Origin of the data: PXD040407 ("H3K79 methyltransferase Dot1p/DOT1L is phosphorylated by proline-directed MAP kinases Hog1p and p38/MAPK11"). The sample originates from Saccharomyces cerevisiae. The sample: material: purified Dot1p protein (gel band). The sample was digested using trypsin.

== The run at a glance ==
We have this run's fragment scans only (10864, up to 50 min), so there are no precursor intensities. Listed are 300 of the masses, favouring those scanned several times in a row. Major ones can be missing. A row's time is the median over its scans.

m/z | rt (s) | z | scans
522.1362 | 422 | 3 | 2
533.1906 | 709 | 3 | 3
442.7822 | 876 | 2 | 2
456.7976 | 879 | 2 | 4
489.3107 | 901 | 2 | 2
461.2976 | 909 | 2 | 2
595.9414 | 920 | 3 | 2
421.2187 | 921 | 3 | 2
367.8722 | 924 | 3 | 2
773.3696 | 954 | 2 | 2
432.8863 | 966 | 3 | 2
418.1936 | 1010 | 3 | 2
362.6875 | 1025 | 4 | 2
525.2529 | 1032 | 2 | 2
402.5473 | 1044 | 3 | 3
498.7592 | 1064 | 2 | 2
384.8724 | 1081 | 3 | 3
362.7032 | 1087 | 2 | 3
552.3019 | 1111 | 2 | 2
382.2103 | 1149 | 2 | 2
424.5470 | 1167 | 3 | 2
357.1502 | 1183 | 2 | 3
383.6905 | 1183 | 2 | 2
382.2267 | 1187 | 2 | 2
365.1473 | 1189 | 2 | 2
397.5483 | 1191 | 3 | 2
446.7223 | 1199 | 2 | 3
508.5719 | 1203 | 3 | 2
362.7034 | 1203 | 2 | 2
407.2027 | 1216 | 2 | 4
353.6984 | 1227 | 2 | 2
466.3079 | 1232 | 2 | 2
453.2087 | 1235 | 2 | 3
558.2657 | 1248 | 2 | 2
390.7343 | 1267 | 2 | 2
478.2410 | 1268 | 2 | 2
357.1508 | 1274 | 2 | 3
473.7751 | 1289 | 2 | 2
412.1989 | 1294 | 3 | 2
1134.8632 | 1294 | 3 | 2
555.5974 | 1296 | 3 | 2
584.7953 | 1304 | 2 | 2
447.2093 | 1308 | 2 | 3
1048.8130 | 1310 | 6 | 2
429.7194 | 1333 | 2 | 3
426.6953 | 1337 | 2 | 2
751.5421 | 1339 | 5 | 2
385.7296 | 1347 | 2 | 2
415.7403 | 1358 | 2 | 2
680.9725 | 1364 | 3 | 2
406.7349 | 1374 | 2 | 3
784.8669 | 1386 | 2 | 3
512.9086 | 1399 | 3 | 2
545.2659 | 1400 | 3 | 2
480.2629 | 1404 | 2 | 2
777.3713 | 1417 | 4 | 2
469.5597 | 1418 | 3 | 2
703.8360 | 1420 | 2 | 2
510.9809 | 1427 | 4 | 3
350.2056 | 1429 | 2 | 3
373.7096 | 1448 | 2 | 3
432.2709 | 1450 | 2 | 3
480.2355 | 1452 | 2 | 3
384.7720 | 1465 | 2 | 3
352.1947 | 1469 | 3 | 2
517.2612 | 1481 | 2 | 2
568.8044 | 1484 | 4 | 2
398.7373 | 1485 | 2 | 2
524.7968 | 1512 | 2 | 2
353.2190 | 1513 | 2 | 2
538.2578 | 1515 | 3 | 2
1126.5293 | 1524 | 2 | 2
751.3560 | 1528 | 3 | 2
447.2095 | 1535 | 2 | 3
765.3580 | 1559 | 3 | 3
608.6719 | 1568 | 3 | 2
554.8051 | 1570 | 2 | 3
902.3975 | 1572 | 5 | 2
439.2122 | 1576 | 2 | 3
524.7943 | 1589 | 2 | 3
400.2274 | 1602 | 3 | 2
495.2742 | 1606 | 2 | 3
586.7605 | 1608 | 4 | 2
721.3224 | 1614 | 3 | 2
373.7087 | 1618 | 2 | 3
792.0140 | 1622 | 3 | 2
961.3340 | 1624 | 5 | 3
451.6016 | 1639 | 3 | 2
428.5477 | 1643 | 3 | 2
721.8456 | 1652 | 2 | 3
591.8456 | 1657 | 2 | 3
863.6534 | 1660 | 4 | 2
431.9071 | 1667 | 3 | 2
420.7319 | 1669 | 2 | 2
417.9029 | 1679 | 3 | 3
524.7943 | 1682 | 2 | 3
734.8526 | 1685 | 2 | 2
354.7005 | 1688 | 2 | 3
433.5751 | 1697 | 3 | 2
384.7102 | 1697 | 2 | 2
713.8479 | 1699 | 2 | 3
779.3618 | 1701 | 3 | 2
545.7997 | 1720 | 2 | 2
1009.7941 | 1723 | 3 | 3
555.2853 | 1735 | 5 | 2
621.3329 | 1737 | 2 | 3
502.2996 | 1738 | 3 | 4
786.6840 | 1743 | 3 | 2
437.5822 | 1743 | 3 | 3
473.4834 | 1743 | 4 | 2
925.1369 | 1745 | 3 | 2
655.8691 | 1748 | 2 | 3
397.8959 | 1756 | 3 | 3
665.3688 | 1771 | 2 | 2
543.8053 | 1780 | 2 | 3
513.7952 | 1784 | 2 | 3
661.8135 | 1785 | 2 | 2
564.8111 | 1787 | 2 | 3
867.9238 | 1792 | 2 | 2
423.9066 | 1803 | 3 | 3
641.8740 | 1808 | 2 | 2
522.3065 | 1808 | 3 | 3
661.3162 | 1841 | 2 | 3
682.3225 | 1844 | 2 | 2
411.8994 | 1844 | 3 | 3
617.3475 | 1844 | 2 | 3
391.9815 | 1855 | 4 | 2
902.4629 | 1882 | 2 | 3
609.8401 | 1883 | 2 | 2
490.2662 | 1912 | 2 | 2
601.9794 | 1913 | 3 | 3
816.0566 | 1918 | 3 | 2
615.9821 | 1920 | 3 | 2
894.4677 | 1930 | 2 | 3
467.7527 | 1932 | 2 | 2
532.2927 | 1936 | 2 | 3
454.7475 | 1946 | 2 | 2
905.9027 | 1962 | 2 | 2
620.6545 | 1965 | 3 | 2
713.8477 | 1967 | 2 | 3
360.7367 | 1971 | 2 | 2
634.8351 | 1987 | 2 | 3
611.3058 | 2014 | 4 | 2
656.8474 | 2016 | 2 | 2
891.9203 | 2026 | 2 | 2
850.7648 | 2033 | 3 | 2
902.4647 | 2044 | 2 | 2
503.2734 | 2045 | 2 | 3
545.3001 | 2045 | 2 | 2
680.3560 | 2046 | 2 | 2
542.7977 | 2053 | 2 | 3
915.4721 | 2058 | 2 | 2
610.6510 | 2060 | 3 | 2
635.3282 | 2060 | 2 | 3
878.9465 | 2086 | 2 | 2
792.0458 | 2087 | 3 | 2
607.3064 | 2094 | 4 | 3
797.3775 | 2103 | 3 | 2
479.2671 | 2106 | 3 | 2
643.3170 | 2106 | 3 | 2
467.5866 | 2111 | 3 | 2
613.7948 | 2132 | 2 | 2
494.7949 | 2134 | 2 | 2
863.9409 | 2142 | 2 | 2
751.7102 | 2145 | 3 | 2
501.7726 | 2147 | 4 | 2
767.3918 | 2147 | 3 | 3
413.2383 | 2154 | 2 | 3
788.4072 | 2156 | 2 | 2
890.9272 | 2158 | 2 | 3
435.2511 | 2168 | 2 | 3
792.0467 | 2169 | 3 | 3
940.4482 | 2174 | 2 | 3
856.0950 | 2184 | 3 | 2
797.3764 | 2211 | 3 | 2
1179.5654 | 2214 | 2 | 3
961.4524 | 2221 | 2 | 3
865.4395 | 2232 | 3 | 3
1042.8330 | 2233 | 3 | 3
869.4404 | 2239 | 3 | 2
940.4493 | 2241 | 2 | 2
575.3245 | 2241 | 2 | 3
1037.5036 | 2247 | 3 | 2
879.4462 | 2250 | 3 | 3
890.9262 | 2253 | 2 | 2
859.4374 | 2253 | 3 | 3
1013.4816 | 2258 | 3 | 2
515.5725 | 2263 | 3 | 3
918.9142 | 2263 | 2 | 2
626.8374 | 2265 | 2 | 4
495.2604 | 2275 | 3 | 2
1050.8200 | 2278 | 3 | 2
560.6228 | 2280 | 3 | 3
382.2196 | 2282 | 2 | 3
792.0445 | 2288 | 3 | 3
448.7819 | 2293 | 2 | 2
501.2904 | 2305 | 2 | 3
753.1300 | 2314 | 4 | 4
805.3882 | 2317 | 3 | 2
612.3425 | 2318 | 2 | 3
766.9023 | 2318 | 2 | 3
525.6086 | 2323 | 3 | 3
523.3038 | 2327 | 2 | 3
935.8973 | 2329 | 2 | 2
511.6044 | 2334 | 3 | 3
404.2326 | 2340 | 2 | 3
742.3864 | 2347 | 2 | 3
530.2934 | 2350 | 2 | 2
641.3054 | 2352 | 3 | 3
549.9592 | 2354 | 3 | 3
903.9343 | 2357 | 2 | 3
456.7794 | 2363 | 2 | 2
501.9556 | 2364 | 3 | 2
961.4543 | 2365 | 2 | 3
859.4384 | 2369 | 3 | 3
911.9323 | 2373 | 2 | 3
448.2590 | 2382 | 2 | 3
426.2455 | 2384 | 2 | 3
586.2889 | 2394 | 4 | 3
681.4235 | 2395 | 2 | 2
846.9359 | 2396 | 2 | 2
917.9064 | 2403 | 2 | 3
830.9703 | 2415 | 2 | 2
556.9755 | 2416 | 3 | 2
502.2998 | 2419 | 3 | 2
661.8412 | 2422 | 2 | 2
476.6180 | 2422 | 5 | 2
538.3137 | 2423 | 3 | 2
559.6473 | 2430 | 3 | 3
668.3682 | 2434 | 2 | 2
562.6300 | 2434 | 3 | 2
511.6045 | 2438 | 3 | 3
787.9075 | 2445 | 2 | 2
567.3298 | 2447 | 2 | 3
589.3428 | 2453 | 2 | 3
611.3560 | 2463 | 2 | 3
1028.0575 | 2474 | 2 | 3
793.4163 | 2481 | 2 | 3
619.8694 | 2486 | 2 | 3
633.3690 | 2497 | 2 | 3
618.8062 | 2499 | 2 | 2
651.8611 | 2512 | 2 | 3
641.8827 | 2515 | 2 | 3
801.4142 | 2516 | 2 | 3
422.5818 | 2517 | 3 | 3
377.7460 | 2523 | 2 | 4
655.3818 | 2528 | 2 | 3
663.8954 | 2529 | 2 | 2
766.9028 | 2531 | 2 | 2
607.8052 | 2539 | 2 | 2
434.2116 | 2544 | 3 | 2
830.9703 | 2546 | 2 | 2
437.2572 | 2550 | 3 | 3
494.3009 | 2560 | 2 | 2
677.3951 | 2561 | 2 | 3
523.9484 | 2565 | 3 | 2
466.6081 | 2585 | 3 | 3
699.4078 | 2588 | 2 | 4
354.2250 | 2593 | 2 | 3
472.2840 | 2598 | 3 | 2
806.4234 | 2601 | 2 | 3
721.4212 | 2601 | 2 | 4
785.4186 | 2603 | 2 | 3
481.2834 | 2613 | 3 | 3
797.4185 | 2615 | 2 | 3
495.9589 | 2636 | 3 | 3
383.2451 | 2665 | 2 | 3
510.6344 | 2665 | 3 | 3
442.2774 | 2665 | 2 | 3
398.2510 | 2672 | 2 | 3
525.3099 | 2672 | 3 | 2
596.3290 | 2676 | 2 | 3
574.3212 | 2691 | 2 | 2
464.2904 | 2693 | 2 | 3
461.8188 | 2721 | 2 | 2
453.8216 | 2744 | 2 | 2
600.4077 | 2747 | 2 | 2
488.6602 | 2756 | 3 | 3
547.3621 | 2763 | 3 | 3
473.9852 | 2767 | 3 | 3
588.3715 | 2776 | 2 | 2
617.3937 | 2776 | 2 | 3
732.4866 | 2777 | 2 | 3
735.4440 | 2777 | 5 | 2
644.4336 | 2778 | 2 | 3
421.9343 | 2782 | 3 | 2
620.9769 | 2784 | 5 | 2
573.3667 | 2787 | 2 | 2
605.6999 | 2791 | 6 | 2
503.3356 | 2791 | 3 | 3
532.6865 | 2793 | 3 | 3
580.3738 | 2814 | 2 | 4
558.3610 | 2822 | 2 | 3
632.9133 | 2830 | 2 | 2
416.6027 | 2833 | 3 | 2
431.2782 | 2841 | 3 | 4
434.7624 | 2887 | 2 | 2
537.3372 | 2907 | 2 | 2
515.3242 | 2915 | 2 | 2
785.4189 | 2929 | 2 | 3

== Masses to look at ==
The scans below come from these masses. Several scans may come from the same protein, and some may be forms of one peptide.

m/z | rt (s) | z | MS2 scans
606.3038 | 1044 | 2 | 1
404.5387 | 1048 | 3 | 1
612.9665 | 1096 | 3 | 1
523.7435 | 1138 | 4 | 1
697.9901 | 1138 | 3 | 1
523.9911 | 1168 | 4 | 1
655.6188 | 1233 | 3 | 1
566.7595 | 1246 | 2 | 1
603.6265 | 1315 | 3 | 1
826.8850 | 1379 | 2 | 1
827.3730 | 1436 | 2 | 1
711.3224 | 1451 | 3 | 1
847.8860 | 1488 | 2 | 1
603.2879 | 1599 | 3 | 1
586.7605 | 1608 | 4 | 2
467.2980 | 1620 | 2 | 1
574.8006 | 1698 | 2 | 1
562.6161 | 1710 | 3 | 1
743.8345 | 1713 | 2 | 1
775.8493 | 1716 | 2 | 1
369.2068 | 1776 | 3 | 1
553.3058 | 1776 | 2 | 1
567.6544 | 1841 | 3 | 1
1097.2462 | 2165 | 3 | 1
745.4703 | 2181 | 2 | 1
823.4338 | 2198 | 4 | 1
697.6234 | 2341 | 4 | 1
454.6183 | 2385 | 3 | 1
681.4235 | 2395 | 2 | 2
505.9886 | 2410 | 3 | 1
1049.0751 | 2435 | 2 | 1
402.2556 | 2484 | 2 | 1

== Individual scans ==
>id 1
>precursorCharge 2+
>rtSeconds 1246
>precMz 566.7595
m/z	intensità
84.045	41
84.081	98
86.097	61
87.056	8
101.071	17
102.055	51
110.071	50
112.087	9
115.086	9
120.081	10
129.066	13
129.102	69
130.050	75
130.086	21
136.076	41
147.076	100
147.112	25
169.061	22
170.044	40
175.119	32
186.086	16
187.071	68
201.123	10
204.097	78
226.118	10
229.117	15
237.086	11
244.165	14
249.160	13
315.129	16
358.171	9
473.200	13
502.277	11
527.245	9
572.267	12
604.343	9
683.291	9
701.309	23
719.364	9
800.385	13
Fragment ions: 147.076 -> y1, 204.097 -> y2, 358.171 -> b3, 473.200 -> b4, 572.267 -> b5, 701.309 -> b6, 800.385 -> b7, 129.066 -> y1-H2O, 130.050 -> y1-NH3, 186.086 -> y2-H2O, 187.071 -> y2-NH3, 315.129 -> y3-H2O, 226.118 -> b2-NH3, 84.045 -> E-H2O immonium, 84.081 -> K-NH3 immonium, 87.056 -> N immonium, 101.071 -> Q immonium, 102.055 -> E immonium
Peptide call: KNDDVEVEGQ 0.99

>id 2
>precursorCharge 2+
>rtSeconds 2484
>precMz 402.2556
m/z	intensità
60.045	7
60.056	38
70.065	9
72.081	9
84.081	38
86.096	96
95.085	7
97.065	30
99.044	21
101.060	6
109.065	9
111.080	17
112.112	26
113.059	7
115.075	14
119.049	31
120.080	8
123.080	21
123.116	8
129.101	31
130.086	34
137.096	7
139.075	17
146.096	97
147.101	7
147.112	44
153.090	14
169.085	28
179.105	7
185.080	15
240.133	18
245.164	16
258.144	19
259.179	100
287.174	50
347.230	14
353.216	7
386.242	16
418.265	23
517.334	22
Fragment ions: 147.112 -> y1, 347.230 -> y3, 418.265 -> y4, 517.334 -> y5, 287.174 -> b2, 386.242 -> b3, 129.101 -> y1-H2O, 130.086 -> y1-NH3, 112.112 -> a1, 259.179 -> a2, 240.133 -> int. VAS-H2O, 258.144 -> int. VAS, 60.045 -> S immonium, 72.081 -> V immonium, 84.081 -> K-NH3 immonium, 86.096 -> L/I immonium, 120.080 -> F immonium
Peptide call: [Delta:H(2)C(2)]-LFVASIK 0.85; none of these 0.15

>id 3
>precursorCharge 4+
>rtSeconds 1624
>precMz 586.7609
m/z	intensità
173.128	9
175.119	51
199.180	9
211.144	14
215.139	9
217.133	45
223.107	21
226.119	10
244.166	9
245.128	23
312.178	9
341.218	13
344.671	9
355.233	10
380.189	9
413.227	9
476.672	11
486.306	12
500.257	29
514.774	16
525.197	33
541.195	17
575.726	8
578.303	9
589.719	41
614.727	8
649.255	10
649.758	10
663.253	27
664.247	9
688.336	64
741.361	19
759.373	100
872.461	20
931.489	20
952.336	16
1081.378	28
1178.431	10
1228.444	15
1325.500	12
Fragment ions: 175.119 -> y1, 312.178 -> y2, 413.227 -> y3, 500.257 -> y4, 688.336 -> y6, 344.671 -> y6^2+, 759.373 -> y7, 380.189 -> y7^2+, 872.461 -> y8, 245.128 -> b2, 1325.500 -> b12, 663.253 -> b12^2+, 741.361 -> y7-H2O, 217.133 -> a2
Peptide call: FPPNSHGDNDDEFIATSSTHR 0.90

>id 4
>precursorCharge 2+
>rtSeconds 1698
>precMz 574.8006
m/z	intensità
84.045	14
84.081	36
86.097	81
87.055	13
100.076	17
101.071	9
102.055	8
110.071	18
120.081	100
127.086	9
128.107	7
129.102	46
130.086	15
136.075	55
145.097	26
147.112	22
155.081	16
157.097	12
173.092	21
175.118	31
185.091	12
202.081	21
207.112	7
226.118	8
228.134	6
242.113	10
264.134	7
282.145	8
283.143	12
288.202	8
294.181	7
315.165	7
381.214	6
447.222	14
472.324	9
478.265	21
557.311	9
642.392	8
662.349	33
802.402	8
Fragment ions: 147.112 -> y1, 294.181 -> y2, 381.214 -> y3, 478.265 -> y4, 662.349 -> y6, 173.092 -> b2, 129.102 -> y1-H2O, 130.086 -> y1-NH3, 557.311 -> y5-H2O, 155.081 -> b2-H2O, 242.113 -> b3-H2O, 145.097 -> a2, 157.097 -> int. SP-CO, 185.091 -> int. SP, 202.081 -> int. SN, 228.134 -> int. NL, 264.134 -> int. SPP-H2O, 282.145 -> int. SPP, 315.165 -> int. SNL, 84.081 -> K-NH3 immonium, 86.097 -> L/I immonium, 87.055 -> N immonium, 120.081 -> F immonium
Peptide call: ATSNLSPPSFK 0.99

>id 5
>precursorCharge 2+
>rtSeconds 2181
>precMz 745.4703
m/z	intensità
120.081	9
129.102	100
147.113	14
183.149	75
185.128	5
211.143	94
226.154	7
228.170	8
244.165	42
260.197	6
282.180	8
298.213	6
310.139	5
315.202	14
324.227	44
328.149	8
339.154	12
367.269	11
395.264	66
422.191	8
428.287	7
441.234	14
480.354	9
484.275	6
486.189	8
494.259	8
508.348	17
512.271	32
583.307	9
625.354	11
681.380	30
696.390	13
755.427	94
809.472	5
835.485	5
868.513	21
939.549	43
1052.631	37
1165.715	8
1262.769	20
Fragment ions: 147.113 -> y1, 244.165 -> y2, 315.202 -> y3, 428.287 -> y4, 755.427 -> y7, 868.513 -> y8, 939.549 -> y9, 1052.631 -> y10, 1165.715 -> y11, 1262.769 -> y12, 228.170 -> b2, 129.102 -> y1-H2O, 226.154 -> y2-H2O, 211.143 -> b2-NH3, 185.128 -> int. IA, 282.180 -> int. AIP, 298.213 -> int. LIA, 310.139 -> int. PTE-H2O, 324.227 -> int. PLI, 328.149 -> int. PTE, 395.264 -> int. PLIA, 441.234 -> int. IPTE, 508.348 -> int. PLIAI, 512.271 -> int. PTELA
Peptide call: KVPLIAIPTELAPK 0.99

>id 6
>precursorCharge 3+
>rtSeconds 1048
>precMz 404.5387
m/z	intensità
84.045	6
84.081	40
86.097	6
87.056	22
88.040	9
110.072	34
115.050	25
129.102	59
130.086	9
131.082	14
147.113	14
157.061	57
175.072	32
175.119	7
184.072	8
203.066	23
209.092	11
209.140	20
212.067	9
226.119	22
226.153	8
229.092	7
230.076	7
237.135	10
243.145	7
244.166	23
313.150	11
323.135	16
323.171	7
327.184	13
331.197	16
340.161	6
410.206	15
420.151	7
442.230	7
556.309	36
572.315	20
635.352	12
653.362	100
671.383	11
Fragment ions: 147.113 -> y1, 244.166 -> y2, 331.197 -> y3, 556.309 -> y5, 653.362 -> y6, 327.184 -> y6^2+, 203.066 -> b2, 129.102 -> y1-H2O, 130.086 -> y1-NH3, 226.153 -> y2-H2O, 442.230 -> y4-NH3, 635.352 -> y6-H2O, 175.072 -> a2, 313.150 -> int. PQS, 323.171 -> int. PPQ, 410.206 -> int. PPQS, 84.045 -> Q-NH3 immonium, 84.081 -> K-NH3 immonium, 87.056 -> N immonium, 88.040 -> D immonium
Peptide call: SDNNKPPQSPK 0.99

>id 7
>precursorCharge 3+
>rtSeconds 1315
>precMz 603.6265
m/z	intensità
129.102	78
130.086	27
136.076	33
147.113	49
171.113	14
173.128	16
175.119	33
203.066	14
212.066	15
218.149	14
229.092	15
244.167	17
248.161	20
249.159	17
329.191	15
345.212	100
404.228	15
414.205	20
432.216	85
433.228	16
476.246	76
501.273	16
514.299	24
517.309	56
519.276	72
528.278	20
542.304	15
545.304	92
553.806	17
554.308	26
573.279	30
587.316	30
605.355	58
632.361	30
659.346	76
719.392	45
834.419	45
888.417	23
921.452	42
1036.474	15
Fragment ions: 147.113 -> y1, 248.161 -> y2, 345.212 -> y3, 519.276 -> y5, 632.361 -> y6, 719.392 -> y7, 834.419 -> y8, 921.452 -> y9, 1036.474 -> y10, 432.216 -> b4, 545.304 -> b5, 659.346 -> b6, 888.417 -> b8, 129.102 -> y1-H2O, 130.086 -> y1-NH3, 414.205 -> b4-H2O, 528.278 -> b5-NH3, 404.228 -> a4, 517.309 -> a5, 203.066 -> int. DS, 229.092 -> int. NN
Peptide call: RSSTINNDSDSLSSPTK 0.99

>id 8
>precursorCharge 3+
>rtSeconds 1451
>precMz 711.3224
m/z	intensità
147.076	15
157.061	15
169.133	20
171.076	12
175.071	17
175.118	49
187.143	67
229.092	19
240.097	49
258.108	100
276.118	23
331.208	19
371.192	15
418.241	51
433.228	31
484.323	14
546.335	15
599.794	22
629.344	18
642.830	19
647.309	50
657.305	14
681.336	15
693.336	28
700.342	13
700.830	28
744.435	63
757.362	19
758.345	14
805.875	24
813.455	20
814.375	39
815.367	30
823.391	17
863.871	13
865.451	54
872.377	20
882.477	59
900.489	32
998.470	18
Fragment ions: 175.118 -> y1, 331.208 -> y3, 418.241 -> y4, 546.335 -> y5, 744.435 -> y7, 998.470 -> y9, 599.794 -> y11^2+, 657.305 -> y12^2+, 700.830 -> y13^2+, 758.345 -> y14^2+, 815.367 -> y15^2+, 872.377 -> y16^2+, 175.071 -> b2, 276.118 -> b3, 813.455 -> y8-H3PO4, 900.489 -> y9-H3PO4, 823.391 -> y16-H3PO4^2+, 863.871 -> y16-NH3^2+, 157.061 -> b2-H2O, 258.108 -> b3-H2O, 371.192 -> b4-H2O, 147.076 -> a2, 229.092 -> int. NN
Peptide call: SSTINNDSDSLSS[Phospho]PTKSGVR 0.95

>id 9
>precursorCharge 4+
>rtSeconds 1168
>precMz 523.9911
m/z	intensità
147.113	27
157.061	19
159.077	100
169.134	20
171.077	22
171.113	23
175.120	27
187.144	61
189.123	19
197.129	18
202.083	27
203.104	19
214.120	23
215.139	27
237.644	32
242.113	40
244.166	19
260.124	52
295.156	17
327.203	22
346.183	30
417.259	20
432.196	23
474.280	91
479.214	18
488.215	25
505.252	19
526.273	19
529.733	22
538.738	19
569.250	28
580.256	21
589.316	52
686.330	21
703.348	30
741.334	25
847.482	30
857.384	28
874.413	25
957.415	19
Fragment ions: 147.113 -> y1, 417.259 -> y4, 474.280 -> y5, 237.644 -> y5^2+, 589.316 -> y6, 295.156 -> y6^2+, 703.348 -> y7, 874.413 -> y9, 159.077 -> b2, 686.330 -> y7-NH3, 857.384 -> y9-NH3, 580.256 -> y12-NH3^2+
Peptide call: ASNSSVHSFSSQGNNN[Deamidated]GGGRK 0.90

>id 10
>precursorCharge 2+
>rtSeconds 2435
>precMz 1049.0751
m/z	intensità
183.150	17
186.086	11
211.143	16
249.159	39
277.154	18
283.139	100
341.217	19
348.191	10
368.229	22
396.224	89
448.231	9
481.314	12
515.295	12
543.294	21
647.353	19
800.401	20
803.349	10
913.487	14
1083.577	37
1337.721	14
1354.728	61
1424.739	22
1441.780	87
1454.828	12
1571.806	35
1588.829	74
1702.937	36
Fragment ions: 800.401 -> y7, 913.487 -> y8, 1083.577 -> y10, 1354.728 -> y13, 1441.780 -> y14, 1588.829 -> y15, 211.143 -> b2, 396.224 -> b4, 186.086 -> y2-H2O, 1337.721 -> y13-NH3, 1424.739 -> y14-NH3, 1571.806 -> y15-NH3, 183.150 -> a2, 368.229 -> a4, 283.139 -> int. PGQ, 348.191 -> int. LFS, 543.294 -> int. PGQLF
Peptide call: IPGQLFSGTLGLLRPSQQAN 0.90

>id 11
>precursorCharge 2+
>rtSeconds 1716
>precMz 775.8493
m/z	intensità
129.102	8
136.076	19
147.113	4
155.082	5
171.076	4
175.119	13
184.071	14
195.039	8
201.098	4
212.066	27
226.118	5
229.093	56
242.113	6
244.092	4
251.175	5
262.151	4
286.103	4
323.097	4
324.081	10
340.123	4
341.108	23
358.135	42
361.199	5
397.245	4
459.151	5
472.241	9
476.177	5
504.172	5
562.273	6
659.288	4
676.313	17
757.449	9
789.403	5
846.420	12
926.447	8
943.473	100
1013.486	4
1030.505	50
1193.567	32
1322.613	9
Fragment ions: 175.119 -> y1, 361.199 -> y2, 562.273 -> y4, 676.313 -> y5, 789.403 -> y6, 846.420 -> y7, 943.473 -> y8, 472.241 -> y8^2+, 1030.505 -> y9, 1193.567 -> y10, 1322.613 -> y11, 229.093 -> b2, 358.135 -> b3, 659.288 -> y5-NH3, 926.447 -> y8-NH3, 1013.486 -> y9-NH3, 212.066 -> b2-NH3, 340.123 -> b3-H2O, 341.108 -> b3-NH3, 504.172 -> b4-NH3, 201.098 -> a2, 155.082 -> int. PG, 242.113 -> int. SPG, 244.092 -> int. NE, 136.076 -> Y immonium
Peptide call: NNEYSPGINSNWR 0.99

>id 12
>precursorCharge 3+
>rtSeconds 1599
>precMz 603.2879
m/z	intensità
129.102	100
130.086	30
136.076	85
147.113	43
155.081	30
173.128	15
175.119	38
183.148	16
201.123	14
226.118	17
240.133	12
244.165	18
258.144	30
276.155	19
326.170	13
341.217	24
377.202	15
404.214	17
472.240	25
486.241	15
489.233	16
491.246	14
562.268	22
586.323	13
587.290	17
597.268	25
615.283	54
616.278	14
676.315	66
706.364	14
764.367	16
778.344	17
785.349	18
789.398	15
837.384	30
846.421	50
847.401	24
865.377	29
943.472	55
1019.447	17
Compared with scan 11, the neutral mass is about 257.16 Da heavier. The peaks in common include scan 11's y1, y4, y5, y6, y7, y8 and y8^2+. Shifted by that mass: scan 11's b2 to 486.241 (b4 here), b3 to 615.283 (b5 here).
Fragment ions: 175.119 -> y1, 562.268 -> y4, 676.315 -> y5, 789.398 -> y6, 846.421 -> y7, 943.472 -> y8, 472.240 -> y8^2+, 486.241 -> b4, 615.283 -> b5, 778.344 -> b6, 865.377 -> b7, 1019.447 -> b9, 597.268 -> b5-H2O, 587.290 -> a5, 837.384 -> a7, 155.081 -> int. PG, 136.076 -> Y immonium
Peptide call: TRNNEYSPGINSNWR 0.99

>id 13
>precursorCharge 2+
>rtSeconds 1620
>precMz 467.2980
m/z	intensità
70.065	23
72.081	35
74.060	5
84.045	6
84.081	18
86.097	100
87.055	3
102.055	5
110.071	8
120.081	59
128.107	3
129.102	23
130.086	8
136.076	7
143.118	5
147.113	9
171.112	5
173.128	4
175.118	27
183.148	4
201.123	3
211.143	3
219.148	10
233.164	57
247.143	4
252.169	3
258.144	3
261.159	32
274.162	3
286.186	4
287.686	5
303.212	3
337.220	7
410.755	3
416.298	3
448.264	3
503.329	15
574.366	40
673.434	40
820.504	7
Fragment ions: 175.118 -> y1, 303.212 -> y2, 416.298 -> y3, 503.329 -> y4, 252.169 -> y4^2+, 574.366 -> y5, 287.686 -> y5^2+, 673.434 -> y6, 337.220 -> y6^2+, 820.504 -> y7, 410.755 -> y7^2+, 261.159 -> b2, 286.186 -> y2-NH3, 233.164 -> a2, 143.118 -> int. VA-CO, 171.112 -> int. VA, 173.128 -> int. SI-CO, 201.123 -> int. SI, 219.148 -> int. FV-CO, 247.143 -> int. FV, 258.144 -> int. VAS, 72.081 -> V immonium, 84.081 -> K-NH3 immonium, 86.097 -> L/I immonium, 120.081 -> F immonium
Peptide call: LFVASIKR 0.99

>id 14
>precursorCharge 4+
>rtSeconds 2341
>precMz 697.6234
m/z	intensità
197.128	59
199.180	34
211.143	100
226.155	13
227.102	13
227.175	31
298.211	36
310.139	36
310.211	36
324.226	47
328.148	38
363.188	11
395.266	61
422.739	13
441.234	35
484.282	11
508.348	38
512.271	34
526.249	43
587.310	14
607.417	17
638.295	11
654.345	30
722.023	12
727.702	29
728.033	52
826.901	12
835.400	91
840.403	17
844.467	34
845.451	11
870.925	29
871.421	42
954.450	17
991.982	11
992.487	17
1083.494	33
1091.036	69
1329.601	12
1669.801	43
Fragment ions: 363.188 -> y3, 526.249 -> y4, 654.345 -> y5, 840.403 -> y7, 954.450 -> y8, 1083.494 -> y9, 1669.801 -> y14, 835.400 -> y14^2+, 870.925 -> y15^2+, 991.982 -> y17^2+, 1091.036 -> y19^2+, 197.128 -> b2, 310.211 -> b3, 607.417 -> b6, 199.180 -> int. LI-CO, 211.143 -> int. PL, 226.155 -> int. PK, 227.175 -> int. LI, 298.211 -> int. LIA, 310.139 -> int. PTE-H2O, 324.226 -> int. PLI, 328.148 -> int. PTE, 395.266 -> int. PLIA, 441.234 -> int. IPTE, 508.348 -> int. PLIAI, 512.271 -> int. PTELA, 871.421 -> y15^2+ M+1, 992.487 -> y17^2+ M+1
Peptide call: VPLIAIPTELAPKDFVENADKYSEK 0.99

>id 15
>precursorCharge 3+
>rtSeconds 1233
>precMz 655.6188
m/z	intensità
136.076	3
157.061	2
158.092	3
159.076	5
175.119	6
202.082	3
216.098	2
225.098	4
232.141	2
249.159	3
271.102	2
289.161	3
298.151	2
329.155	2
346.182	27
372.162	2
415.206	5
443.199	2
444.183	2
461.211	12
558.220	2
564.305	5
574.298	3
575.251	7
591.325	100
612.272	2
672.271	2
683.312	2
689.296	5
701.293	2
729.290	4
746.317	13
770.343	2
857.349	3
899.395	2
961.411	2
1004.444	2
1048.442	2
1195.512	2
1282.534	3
Compared with scan 9, this peptide measures about 128.10 Da lighter. Recurring here: that scan's b2. Moved by the same mass: that scan's y4 to 289.161 (y3 here), y5 to 346.182 (y4 here), y6 to 461.211 (y5 here), y7 to 575.251 (y6 here), y9 to 746.317 (y8 here).
Fragment ions: 175.119 -> y1, 232.141 -> y2, 289.161 -> y3, 346.182 -> y4, 461.211 -> y5, 575.251 -> y6, 689.296 -> y7, 746.317 -> y8, 961.411 -> y10, 1048.442 -> y11, 1195.512 -> y12, 1282.534 -> y13, 159.076 -> b2, 683.312 -> b7, 770.343 -> b8, 1004.444 -> b10, 158.092 -> y1-NH3, 329.155 -> y4-NH3, 444.183 -> y5-NH3, 672.271 -> y7-NH3, 729.290 -> y8-NH3, 857.349 -> y9-NH3, 701.293 -> y14-H2O^2+, 899.395 -> b9-H2O, 202.082 -> int. SN, 216.098 -> int. SQ, 225.098 -> int. HS
Peptide call: ASNSSVHSFSSQGNNN[Deamidated]GGGR 0.99

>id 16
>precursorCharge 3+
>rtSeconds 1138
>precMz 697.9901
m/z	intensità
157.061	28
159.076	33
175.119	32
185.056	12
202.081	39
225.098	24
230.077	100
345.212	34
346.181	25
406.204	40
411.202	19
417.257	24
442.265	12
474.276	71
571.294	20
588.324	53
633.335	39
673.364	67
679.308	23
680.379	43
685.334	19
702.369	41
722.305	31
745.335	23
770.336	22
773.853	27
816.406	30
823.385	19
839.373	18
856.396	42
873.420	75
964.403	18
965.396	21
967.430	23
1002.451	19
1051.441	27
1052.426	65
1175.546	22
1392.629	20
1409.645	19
Relative to scan 9, this peptide measures about 0.99 Da lighter. Shared peaks include scan 9's b2, y4 and y5. Moved by the same mass: that scan's y6 to 588.324, y7 to 702.369, y9 to 873.420.
Fragment ions: 417.257 -> y4, 474.276 -> y5, 588.324 -> y6, 702.369 -> y7, 816.406 -> y8, 873.420 -> y9, 1175.546 -> y12, 1409.645 -> y14, 773.853 -> y15^2+, 823.385 -> y16^2+, 967.430 -> y19^2+, 159.076 -> b2, 770.336 -> b8, 571.294 -> y6-NH3, 685.334 -> y7-NH3, 856.396 -> y9-NH3, 1392.629 -> y14-NH3, 1002.451 -> y20-NH3^2+, 202.081 -> int. SN, 225.098 -> int. HS
Peptide call: ASNSSVHSFSSQGNNNGGGRK 0.99

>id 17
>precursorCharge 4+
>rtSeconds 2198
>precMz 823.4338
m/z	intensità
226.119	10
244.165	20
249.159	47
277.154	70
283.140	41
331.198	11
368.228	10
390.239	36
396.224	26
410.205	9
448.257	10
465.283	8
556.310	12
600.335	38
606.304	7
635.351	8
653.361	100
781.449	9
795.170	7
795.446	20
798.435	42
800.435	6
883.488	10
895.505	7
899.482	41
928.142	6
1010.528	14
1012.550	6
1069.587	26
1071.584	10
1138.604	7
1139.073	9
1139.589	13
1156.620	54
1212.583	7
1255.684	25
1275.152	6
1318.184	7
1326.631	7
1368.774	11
Against scan 6, this peptide measures about 2079.11 Da heavier. Shared peaks include that scan's y2, y3, y5 and y6.
Fragment ions: 244.165 -> y2, 331.198 -> y3, 556.310 -> y5, 653.361 -> y6, 781.449 -> y7, 895.505 -> y8, 448.257 -> y8^2+, 1010.528 -> y9, 1212.583 -> y11, 1326.631 -> y12, 1139.073 -> y21^2+, 1318.184 -> y25^2+, 928.142 -> y26^3+, 396.224 -> b4, 800.435 -> b8, 1071.584 -> b11, 635.351 -> y6-H2O, 368.228 -> a4, 283.140 -> int. PGQ, 410.205 -> int. PPQS
Peptide call: IPGQLFSGTLGLLRPSQQANSDN[Deamidated]NKPPQSPK 0.80; IPGQLFSGTLGLLRPSQQANSDNN[Deamidated]KPPQSPK 0.15
The peaks do not settle the modification site.

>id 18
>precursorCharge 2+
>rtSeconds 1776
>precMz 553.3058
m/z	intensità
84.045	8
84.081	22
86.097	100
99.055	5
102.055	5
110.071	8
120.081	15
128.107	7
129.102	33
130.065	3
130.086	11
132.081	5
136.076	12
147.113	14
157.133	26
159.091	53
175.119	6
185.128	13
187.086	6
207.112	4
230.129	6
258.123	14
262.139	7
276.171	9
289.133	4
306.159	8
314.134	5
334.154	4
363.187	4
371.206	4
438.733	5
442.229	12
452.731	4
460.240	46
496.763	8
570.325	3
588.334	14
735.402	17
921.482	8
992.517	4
Fragment ions: 147.113 -> y1, 262.139 -> y2, 363.187 -> y3, 460.240 -> y4, 588.334 -> y5, 735.402 -> y6, 921.482 -> y7, 992.517 -> y8, 496.763 -> y8^2+, 185.128 -> b2, 371.206 -> b3, 129.102 -> y1-H2O, 130.086 -> y1-NH3, 442.229 -> y4-H2O, 570.325 -> y5-H2O, 452.731 -> y7-NH3^2+, 157.133 -> a2, 230.129 -> int. AW-CO, 258.123 -> int. AW, 276.171 -> int. FK, 306.159 -> int. WF-CO, 314.134 -> int. PTD, 334.154 -> int. WF, 84.081 -> K-NH3 immonium, 86.097 -> L/I immonium, 120.081 -> F immonium, 159.091 -> W immonium
Peptide call: IAWFKPTDK 0.99

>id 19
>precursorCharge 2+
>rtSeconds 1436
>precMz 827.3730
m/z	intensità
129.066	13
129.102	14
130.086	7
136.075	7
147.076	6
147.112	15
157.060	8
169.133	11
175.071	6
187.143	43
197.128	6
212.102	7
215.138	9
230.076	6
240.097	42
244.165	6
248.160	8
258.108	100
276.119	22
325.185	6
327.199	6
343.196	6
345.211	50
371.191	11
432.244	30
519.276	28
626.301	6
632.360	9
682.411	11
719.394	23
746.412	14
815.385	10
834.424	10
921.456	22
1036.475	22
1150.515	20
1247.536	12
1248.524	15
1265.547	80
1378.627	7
Against scan 7, this peptide measures about 155.13 Da lighter. Recurring here: scan 7's y2, y3, y5, y6, y7, y8, y9 and y10.
Fragment ions: 147.112 -> y1, 248.160 -> y2, 345.211 -> y3, 432.244 -> y4, 519.276 -> y5, 632.360 -> y6, 719.394 -> y7, 834.424 -> y8, 921.456 -> y9, 1036.475 -> y10, 1150.515 -> y11, 1265.547 -> y12, 1378.627 -> y13, 175.071 -> b2, 276.119 -> b3, 129.102 -> y1-H2O, 130.086 -> y1-NH3, 327.199 -> y3-H2O, 1247.536 -> y12-H2O, 1248.524 -> y12-NH3, 157.060 -> b2-H2O, 258.108 -> b3-H2O, 371.191 -> b4-H2O, 147.076 -> a2, 187.143 -> int. TI-CO, 197.128 -> int. TI-H2O, 215.138 -> int. TI, 230.076 -> int. N[Deamidated]N
Peptide call: SSTIN[Deamidated]NDSDSLSSPTK 0.95

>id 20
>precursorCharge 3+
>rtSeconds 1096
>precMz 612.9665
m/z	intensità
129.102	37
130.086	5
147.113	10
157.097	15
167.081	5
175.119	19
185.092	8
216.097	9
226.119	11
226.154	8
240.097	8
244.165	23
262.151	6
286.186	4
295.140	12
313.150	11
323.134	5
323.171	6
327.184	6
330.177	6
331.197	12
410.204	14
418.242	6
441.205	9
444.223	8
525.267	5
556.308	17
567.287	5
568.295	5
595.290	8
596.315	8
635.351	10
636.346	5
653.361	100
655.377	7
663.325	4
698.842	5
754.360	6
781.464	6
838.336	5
Relative to scan 6, this peptide measures about 625.28 Da heavier. Recurring here: scan 6's y1, y2, y3, y5, y6 and y6^2+.
Fragment ions: 147.113 -> y1, 244.165 -> y2, 331.197 -> y3, 556.308 -> y5, 653.361 -> y6, 327.184 -> y6^2+, 663.325 -> y12^2+, 698.842 -> y13^2+, 185.092 -> b2, 313.150 -> b3, 441.205 -> b4, 129.102 -> y1-H2O, 130.086 -> y1-NH3, 226.154 -> y2-H2O, 635.351 -> y6-H2O, 754.360 -> y14-NH3^2+, 167.081 -> b2-H2O, 295.140 -> b3-H2O, 157.097 -> a2, 216.097 -> int. SQ, 226.119 -> int. PQ, 323.171 -> int. PPQ, 410.204 -> int. PPQS
Peptide call: PSQQANSDNNKPPQSPK 0.99

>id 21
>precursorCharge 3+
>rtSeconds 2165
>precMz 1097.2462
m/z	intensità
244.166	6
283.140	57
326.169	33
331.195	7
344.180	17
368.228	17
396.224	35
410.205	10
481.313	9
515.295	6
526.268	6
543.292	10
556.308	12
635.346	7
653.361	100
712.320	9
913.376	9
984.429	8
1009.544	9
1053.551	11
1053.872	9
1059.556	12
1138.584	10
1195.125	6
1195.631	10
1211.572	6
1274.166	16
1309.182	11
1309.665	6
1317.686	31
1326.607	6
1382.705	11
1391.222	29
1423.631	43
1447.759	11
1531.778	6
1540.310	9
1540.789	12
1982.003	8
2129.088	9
Compared with scan 20, the neutral mass is about 1452.84 Da heavier. Shared peaks include that scan's y2, y3, y5 and y6.
Fragment ions: 244.166 -> y2, 331.195 -> y3, 556.308 -> y5, 653.361 -> y6, 1009.544 -> y9, 1138.584 -> y21^2+, 1195.125 -> y22^2+, 1274.166 -> y24^2+, 1317.686 -> y25^2+, 1391.222 -> y26^2+, 1447.759 -> y27^2+, 1540.310 -> y29^2+, 1059.556 -> y30^3+, 396.224 -> b4, 635.346 -> y6-H2O, 1309.182 -> y25-NH3^2+, 1382.705 -> y26-NH3^2+, 1531.778 -> y29-NH3^2+, 368.228 -> a4, 283.140 -> int. PGQ, 410.205 -> int. PPQS, 543.292 -> int. PGQLF, 1195.631 -> y22^2+ M+1
Peptide call: IPGQLFSGTLGLLRPSQQANSDNNKPPQSPK 0.90

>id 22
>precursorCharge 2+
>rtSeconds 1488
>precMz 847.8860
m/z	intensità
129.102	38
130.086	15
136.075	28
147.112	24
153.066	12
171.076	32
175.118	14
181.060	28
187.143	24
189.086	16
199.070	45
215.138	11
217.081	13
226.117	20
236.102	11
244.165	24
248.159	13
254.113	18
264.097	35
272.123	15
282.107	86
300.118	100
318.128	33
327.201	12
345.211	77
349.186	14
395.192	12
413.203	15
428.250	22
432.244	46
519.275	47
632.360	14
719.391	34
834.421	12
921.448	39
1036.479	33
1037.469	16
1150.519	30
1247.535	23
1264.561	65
Compared with scan 19, this peptide measures about 41.03 Da heavier. The peaks in common include that scan's y4, y5, y6, y7, y8, y9, y10 and y11.
Fragment ions: 147.112 -> y1, 248.159 -> y2, 345.211 -> y3, 432.244 -> y4, 519.275 -> y5, 632.360 -> y6, 719.391 -> y7, 834.421 -> y8, 921.448 -> y9, 1036.479 -> y10, 1150.519 -> y11, 1264.561 -> y12, 217.081 -> b2, 318.128 -> b3, 129.102 -> y1-H2O, 130.086 -> y1-NH3, 327.201 -> y3-H2O, 1247.535 -> y12-NH3, 199.070 -> b2-H2O, 300.118 -> b3-H2O, 413.203 -> b4-H2O, 189.086 -> a2, 187.143 -> int. TI-CO, 215.138 -> int. TI, 254.113 -> int. SSP-H2O, 272.123 -> int. SSP
Peptide call: [Acetyl]-SSTINNDSDSLSSPTK 0.85; none of these 0.15

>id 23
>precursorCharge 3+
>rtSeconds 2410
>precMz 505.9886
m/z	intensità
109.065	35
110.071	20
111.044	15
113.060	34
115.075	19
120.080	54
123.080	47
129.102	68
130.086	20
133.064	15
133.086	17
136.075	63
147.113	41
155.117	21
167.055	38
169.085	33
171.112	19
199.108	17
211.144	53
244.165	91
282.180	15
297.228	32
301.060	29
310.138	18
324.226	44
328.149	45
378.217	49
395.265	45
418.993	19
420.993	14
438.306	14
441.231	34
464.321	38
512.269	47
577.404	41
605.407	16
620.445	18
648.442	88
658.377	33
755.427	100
Relative to scan 5, this peptide measures about 26.02 Da heavier. Shared peaks include that scan's y1, y2 and y7.
Fragment ions: 147.113 -> y1, 244.165 -> y2, 658.377 -> y6, 755.427 -> y7, 378.217 -> y7^2+, 155.117 -> b1, 464.321 -> b4, 577.404 -> b5, 648.442 -> b6, 129.102 -> y1-H2O, 130.086 -> y1-NH3, 620.445 -> a6, 282.180 -> int. AIP, 310.138 -> int. PTE-H2O, 324.226 -> int. PLI, 328.149 -> int. PTE, 395.265 -> int. PLIA, 441.231 -> int. IPTE, 512.269 -> int. PTELA
Peptide call: [Delta:H(2)C(2)]-KVPLIAIPTELAPK 0.85; none of these 0.15

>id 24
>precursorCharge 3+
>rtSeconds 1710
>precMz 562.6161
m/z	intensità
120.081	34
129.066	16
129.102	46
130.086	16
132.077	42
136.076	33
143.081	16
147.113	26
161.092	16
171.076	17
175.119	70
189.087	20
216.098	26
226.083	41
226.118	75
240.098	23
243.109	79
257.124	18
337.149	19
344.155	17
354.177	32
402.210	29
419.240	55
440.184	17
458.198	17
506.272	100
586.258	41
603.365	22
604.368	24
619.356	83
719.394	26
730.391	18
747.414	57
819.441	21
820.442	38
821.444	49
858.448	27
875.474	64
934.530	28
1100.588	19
Fragment ions: 175.119 -> y1, 419.240 -> y3, 506.272 -> y4, 619.356 -> y5, 747.414 -> y6, 875.474 -> y7, 1100.588 -> y9, 243.109 -> b2, 458.198 -> b4, 586.258 -> b5, 402.210 -> y3-NH3, 730.391 -> y6-NH3, 858.448 -> y7-NH3, 226.083 -> b2-NH3, 440.184 -> b4-H2O, 216.098 -> int. QS, 226.118 -> int. QP, 257.124 -> int. QQ, 344.155 -> int. QSQ, 354.177 -> int. QQP, 120.081 -> F immonium
Peptide call: NQSQQPQQQLSPFR 0.99

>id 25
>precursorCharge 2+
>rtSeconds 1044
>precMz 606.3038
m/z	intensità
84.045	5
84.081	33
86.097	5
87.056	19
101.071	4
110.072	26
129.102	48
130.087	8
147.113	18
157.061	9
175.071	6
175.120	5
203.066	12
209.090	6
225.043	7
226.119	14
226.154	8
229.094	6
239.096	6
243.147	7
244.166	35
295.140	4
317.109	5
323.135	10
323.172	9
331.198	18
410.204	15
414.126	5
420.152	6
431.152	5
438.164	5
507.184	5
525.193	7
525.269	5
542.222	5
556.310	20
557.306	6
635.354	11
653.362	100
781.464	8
Same neutral mass as scan 6, in a different charge state and at about the same time. Shared peaks include that scan's b2, y1, y2, y3, y5 and y6.
Fragment ions: 147.113 -> y1, 244.166 -> y2, 331.198 -> y3, 556.310 -> y5, 653.362 -> y6, 781.464 -> y7, 203.066 -> b2, 317.109 -> b3, 431.152 -> b4, 129.102 -> y1-H2O, 130.087 -> y1-NH3, 226.154 -> y2-H2O, 635.354 -> y6-H2O, 414.126 -> b4-NH3, 542.222 -> b5-NH3, 175.071 -> a2, 226.119 -> int. PQ, 229.094 -> int. NN, 243.147 -> int. NK, 323.172 -> int. PPQ, 410.204 -> int. PPQS, 84.045 -> Q-NH3 immonium, 84.081 -> K-NH3 immonium, 87.056 -> N immonium, 101.071 -> Q immonium
Peptide call: SDNNKPPQSPK 0.99

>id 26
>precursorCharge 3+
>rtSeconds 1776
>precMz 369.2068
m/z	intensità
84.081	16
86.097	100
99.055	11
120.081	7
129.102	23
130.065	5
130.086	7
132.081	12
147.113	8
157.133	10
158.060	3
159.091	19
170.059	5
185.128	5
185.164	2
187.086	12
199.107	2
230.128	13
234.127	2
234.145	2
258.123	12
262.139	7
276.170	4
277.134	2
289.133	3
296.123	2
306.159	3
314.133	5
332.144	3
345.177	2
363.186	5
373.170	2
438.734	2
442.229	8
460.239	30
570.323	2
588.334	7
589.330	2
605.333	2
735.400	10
Same neutral mass as scan 18, in a different charge state and at about the same time. Recurring here: scan 18's b2, y1, y2, y3, y4, y5 and y6.
Fragment ions: 147.113 -> y1, 262.139 -> y2, 363.186 -> y3, 460.239 -> y4, 588.334 -> y5, 735.400 -> y6, 185.128 -> b2, 129.102 -> y1-H2O, 130.086 -> y1-NH3, 345.177 -> y3-H2O, 442.229 -> y4-H2O, 570.323 -> y5-H2O, 157.133 -> a2, 199.107 -> int. PT, 230.128 -> int. AW-CO, 258.123 -> int. AW, 276.170 -> int. FK, 296.123 -> int. PTD-H2O, 314.133 -> int. PTD, 84.081 -> K-NH3 immonium, 86.097 -> L/I immonium, 120.081 -> F immonium, 159.091 -> W immonium
Peptide call: IAWFKPTDK 0.99

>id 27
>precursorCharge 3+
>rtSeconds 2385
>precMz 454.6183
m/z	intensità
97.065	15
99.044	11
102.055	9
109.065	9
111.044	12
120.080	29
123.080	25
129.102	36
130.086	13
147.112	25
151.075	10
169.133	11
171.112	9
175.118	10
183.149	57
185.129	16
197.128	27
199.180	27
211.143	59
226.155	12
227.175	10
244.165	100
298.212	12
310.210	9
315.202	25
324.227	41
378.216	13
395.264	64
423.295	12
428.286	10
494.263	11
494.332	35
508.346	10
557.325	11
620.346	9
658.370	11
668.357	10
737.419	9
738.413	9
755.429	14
Against scan 5, the neutral mass is about 128.09 Da lighter. The peaks in common include that scan's y1, y2, y3, y4 and y7.
Fragment ions: 147.112 -> y1, 244.165 -> y2, 315.202 -> y3, 428.286 -> y4, 557.325 -> y5, 658.370 -> y6, 755.429 -> y7, 378.216 -> y7^2+, 197.128 -> b2, 310.210 -> b3, 423.295 -> b4, 494.332 -> b5, 129.102 -> y1-H2O, 130.086 -> y1-NH3, 226.155 -> y2-H2O, 737.419 -> y7-H2O, 169.133 -> a2, 298.212 -> int. LIA, 324.227 -> int. PLI, 395.264 -> int. PLIA, 508.346 -> int. PLIAI, 102.055 -> E immonium
Peptide call: VPLIAIPTELAPK 0.99

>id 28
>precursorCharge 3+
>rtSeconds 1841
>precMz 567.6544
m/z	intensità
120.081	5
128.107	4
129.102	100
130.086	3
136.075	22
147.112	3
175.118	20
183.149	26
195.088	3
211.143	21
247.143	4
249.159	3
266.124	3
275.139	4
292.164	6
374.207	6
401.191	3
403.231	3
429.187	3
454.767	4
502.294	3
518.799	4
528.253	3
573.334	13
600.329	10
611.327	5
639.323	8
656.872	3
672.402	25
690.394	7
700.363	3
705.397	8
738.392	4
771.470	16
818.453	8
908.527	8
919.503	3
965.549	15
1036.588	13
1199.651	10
Fragment ions: 175.118 -> y1, 403.231 -> y3, 573.334 -> y5, 672.402 -> y6, 771.470 -> y7, 908.527 -> y8, 454.767 -> y8^2+, 965.549 -> y9, 1036.588 -> y10, 518.799 -> y10^2+, 656.872 -> y12^2+, 705.397 -> y13^2+, 292.164 -> b2, 1199.651 -> b11, 600.329 -> b11^2+, 275.139 -> b2-NH3, 183.149 -> int. PL-CO, 195.088 -> int. GH, 211.143 -> int. PL, 266.124 -> int. AGH, 374.207 -> int. PLY, 429.187 -> int. YAGH, 639.323 -> int. PLYAGH, 136.075 -> Y immonium
Peptide call: YKPLYAGHVVAVLDR 0.99

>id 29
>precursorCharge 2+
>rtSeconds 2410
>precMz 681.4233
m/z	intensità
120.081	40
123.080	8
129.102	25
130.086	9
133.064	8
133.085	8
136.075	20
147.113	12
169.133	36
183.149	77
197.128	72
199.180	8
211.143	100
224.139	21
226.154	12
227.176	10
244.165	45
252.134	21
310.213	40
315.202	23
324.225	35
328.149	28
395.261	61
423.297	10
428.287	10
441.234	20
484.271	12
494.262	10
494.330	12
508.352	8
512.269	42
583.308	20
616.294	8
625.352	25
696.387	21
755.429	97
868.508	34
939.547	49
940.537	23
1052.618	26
The same neutral mass as scan 27, at another charge and at about the same time. Shared peaks include scan 27's b3, b4, b5, y1, y2, y3, y4 and y7.
Fragment ions: 147.113 -> y1, 244.165 -> y2, 315.202 -> y3, 428.287 -> y4, 755.429 -> y7, 868.508 -> y8, 939.547 -> y9, 1052.618 -> y10, 197.128 -> b2, 310.213 -> b3, 423.297 -> b4, 494.330 -> b5, 129.102 -> y1-H2O, 130.086 -> y1-NH3, 226.154 -> y2-H2O, 169.133 -> a2, 183.149 -> int. PL-CO, 199.180 -> int. LI-CO, 211.143 -> int. PL, 227.176 -> int. LI, 324.225 -> int. PLI, 328.149 -> int. PTE, 395.261 -> int. PLIA, 441.234 -> int. IPTE, 508.352 -> int. PLIAI, 512.269 -> int. PTELA
Peptide call: VPLIAIPTELAPK 0.99

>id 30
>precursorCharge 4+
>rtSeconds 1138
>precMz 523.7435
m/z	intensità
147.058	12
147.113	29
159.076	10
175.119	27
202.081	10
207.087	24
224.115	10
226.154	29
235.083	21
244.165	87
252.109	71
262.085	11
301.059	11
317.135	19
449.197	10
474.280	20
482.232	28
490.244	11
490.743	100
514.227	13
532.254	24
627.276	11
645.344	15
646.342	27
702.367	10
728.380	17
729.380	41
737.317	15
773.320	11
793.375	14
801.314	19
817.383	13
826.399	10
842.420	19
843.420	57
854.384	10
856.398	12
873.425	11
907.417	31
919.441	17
Same neutral mass as scan 16, in a different charge state and at about the same time. The peaks in common include scan 16's b2, y5, y7 and y9.
Fragment ions: 147.113 -> y1, 474.280 -> y5, 702.367 -> y7, 873.425 -> y9, 159.076 -> b2, 856.398 -> y9-NH3
Peptide call: ASNSSVHSFSSQGNNNGGGRK 0.90

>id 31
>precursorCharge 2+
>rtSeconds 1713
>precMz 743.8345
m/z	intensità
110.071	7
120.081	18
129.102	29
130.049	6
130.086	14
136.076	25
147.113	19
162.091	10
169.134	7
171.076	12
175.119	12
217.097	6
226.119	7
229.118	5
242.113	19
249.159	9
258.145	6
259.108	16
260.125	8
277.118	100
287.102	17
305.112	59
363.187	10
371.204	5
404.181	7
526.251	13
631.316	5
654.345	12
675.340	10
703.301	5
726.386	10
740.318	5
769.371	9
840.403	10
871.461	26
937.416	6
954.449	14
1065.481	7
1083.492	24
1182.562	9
Relative to scan 14, the neutral mass is about 1300.81 Da lighter. Recurring here: that scan's y3, y4, y5, y7, y8 and y9.
Fragment ions: 147.113 -> y1, 363.187 -> y3, 526.251 -> y4, 654.345 -> y5, 769.371 -> y6, 840.403 -> y7, 954.449 -> y8, 1083.492 -> y9, 1182.562 -> y10, 305.112 -> b2, 404.181 -> b3, 129.102 -> y1-H2O, 130.086 -> y1-NH3, 258.145 -> y2-H2O, 937.416 -> y8-NH3, 1065.481 -> y9-H2O, 287.102 -> b2-H2O, 130.049 -> a1, 277.118 -> a2, 229.118 -> int. VE, 120.081 -> F immonium, 136.076 -> Y immonium
Peptide call: [Acetyl]-DFVENADKYSEK 0.85; none of these 0.15

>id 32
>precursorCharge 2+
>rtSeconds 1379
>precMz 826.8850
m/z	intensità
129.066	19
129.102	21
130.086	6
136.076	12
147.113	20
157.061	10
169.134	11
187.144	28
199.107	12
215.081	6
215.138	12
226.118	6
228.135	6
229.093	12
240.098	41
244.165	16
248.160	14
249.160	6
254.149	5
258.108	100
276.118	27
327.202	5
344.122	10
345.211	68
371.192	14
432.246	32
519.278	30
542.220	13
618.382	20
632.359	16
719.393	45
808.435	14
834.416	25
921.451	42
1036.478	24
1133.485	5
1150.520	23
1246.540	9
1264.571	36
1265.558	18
Relative to scan 19, this peptide measures about 0.98 Da lighter. The peaks in common include scan 19's y4, y5, y6, y7, y8, y9, y10 and y11. Moved by the same mass: that scan's y12 to 1264.571.
Fragment ions: 147.113 -> y1, 248.160 -> y2, 345.211 -> y3, 432.246 -> y4, 519.278 -> y5, 632.359 -> y6, 719.393 -> y7, 834.416 -> y8, 921.451 -> y9, 1036.478 -> y10, 1150.520 -> y11, 1264.571 -> y12, 276.118 -> b3, 129.102 -> y1-H2O, 130.086 -> y1-NH3, 327.202 -> y3-H2O, 1133.485 -> y11-NH3, 1246.540 -> y12-H2O, 157.061 -> b2-H2O, 258.108 -> b3-H2O, 371.192 -> b4-H2O, 187.144 -> int. TI-CO, 199.107 -> int. PT, 215.138 -> int. TI, 228.135 -> int. IN, 229.093 -> int. NN, 344.122 -> int. NND
Peptide call: SSTINNDSDSLSSPTK 0.99

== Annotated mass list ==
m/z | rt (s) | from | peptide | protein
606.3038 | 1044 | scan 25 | SDNNKPPQSPK | SSD1
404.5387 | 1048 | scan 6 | SDNNKPPQSPK | SSD1
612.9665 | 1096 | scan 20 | PSQQANSDNNKPPQSPK | SSD1
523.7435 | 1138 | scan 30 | ASNSSVHSFSSQGNNNGGGRK | SSD1
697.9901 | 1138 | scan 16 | ASNSSVHSFSSQGNNNGGGRK | SSD1
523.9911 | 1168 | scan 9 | ASNSSVHSFSSQGNNN[Deamidated]GGGRK | SSD1
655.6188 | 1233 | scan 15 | ASNSSVHSFSSQGNNN[Deamidated]GGGR | SSD1
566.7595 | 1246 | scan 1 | KNDDVEVEGQ | SSD1
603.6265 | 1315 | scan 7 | RSSTINNDSDSLSSPTK | SSD1
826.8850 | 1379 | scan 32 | SSTINNDSDSLSSPTK | SSD1
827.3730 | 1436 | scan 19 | SSTIN[Deamidated]NDSDSLSSPTK | SSD1
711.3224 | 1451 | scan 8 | SSTINNDSDSLSS[Phospho]PTKSGVR | SSD1
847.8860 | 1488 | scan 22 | [Acetyl]-SSTINNDSDSLSSPTK | SSD1
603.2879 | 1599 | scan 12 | TRNNEYSPGINSNWR | SSD1
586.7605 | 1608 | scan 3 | FPPNSHGDNDDEFIATSSTHR | SSD1
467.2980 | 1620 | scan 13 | LFVASIKR | SSD1
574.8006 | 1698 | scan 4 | ATSNLSPPSFK | SSD1
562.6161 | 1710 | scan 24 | NQSQQPQQQLSPFR | SSD1
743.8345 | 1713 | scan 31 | [Acetyl]-DFVENADKYSEK | SSD1
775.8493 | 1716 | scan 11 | NNEYSPGINSNWR | SSD1
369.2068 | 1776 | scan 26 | IAWFKPTDK | SSD1
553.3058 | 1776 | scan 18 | IAWFKPTDK | SSD1
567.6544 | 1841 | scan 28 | YKPLYAGHVVAVLDR | SSD1
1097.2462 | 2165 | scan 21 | IPGQLFSGTLGLLRPSQQANSDNNKPPQSPK | SSD1
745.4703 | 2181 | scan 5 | KVPLIAIPTELAPK | SSD1
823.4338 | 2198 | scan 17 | IPGQLFSGTLGLLRPSQQANSDN[Deamidated]NKPPQSPK (site uncertain) | SSD1
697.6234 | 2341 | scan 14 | VPLIAIPTELAPKDFVENADKYSEK | SSD1
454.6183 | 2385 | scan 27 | VPLIAIPTELAPK | SSD1
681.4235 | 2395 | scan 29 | VPLIAIPTELAPK | SSD1
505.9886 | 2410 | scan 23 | [Delta:H(2)C(2)]-KVPLIAIPTELAPK | SSD1
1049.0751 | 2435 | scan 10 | IPGQLFSGTLGLLRPSQQAN | SSD1
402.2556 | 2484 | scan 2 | [Delta:H(2)C(2)]-LFVASIK | SSD1

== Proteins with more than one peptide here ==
- Scans 1, 2, 3, 4, 5, 6, 7, 8, 9, 10, 11, 12, 13, 14, 15, 16, 17, 18, 19, 20, 21, 22, 23, 24, 25, 26, 27, 28, 29, 30, 31 and 32: 23 peptides of Protein SSD1 (SSD1, P24276). These scans cover residues 226-257, 261-289, 318-338, 479-499, 512-521 and 535-623 of its 1250 residues.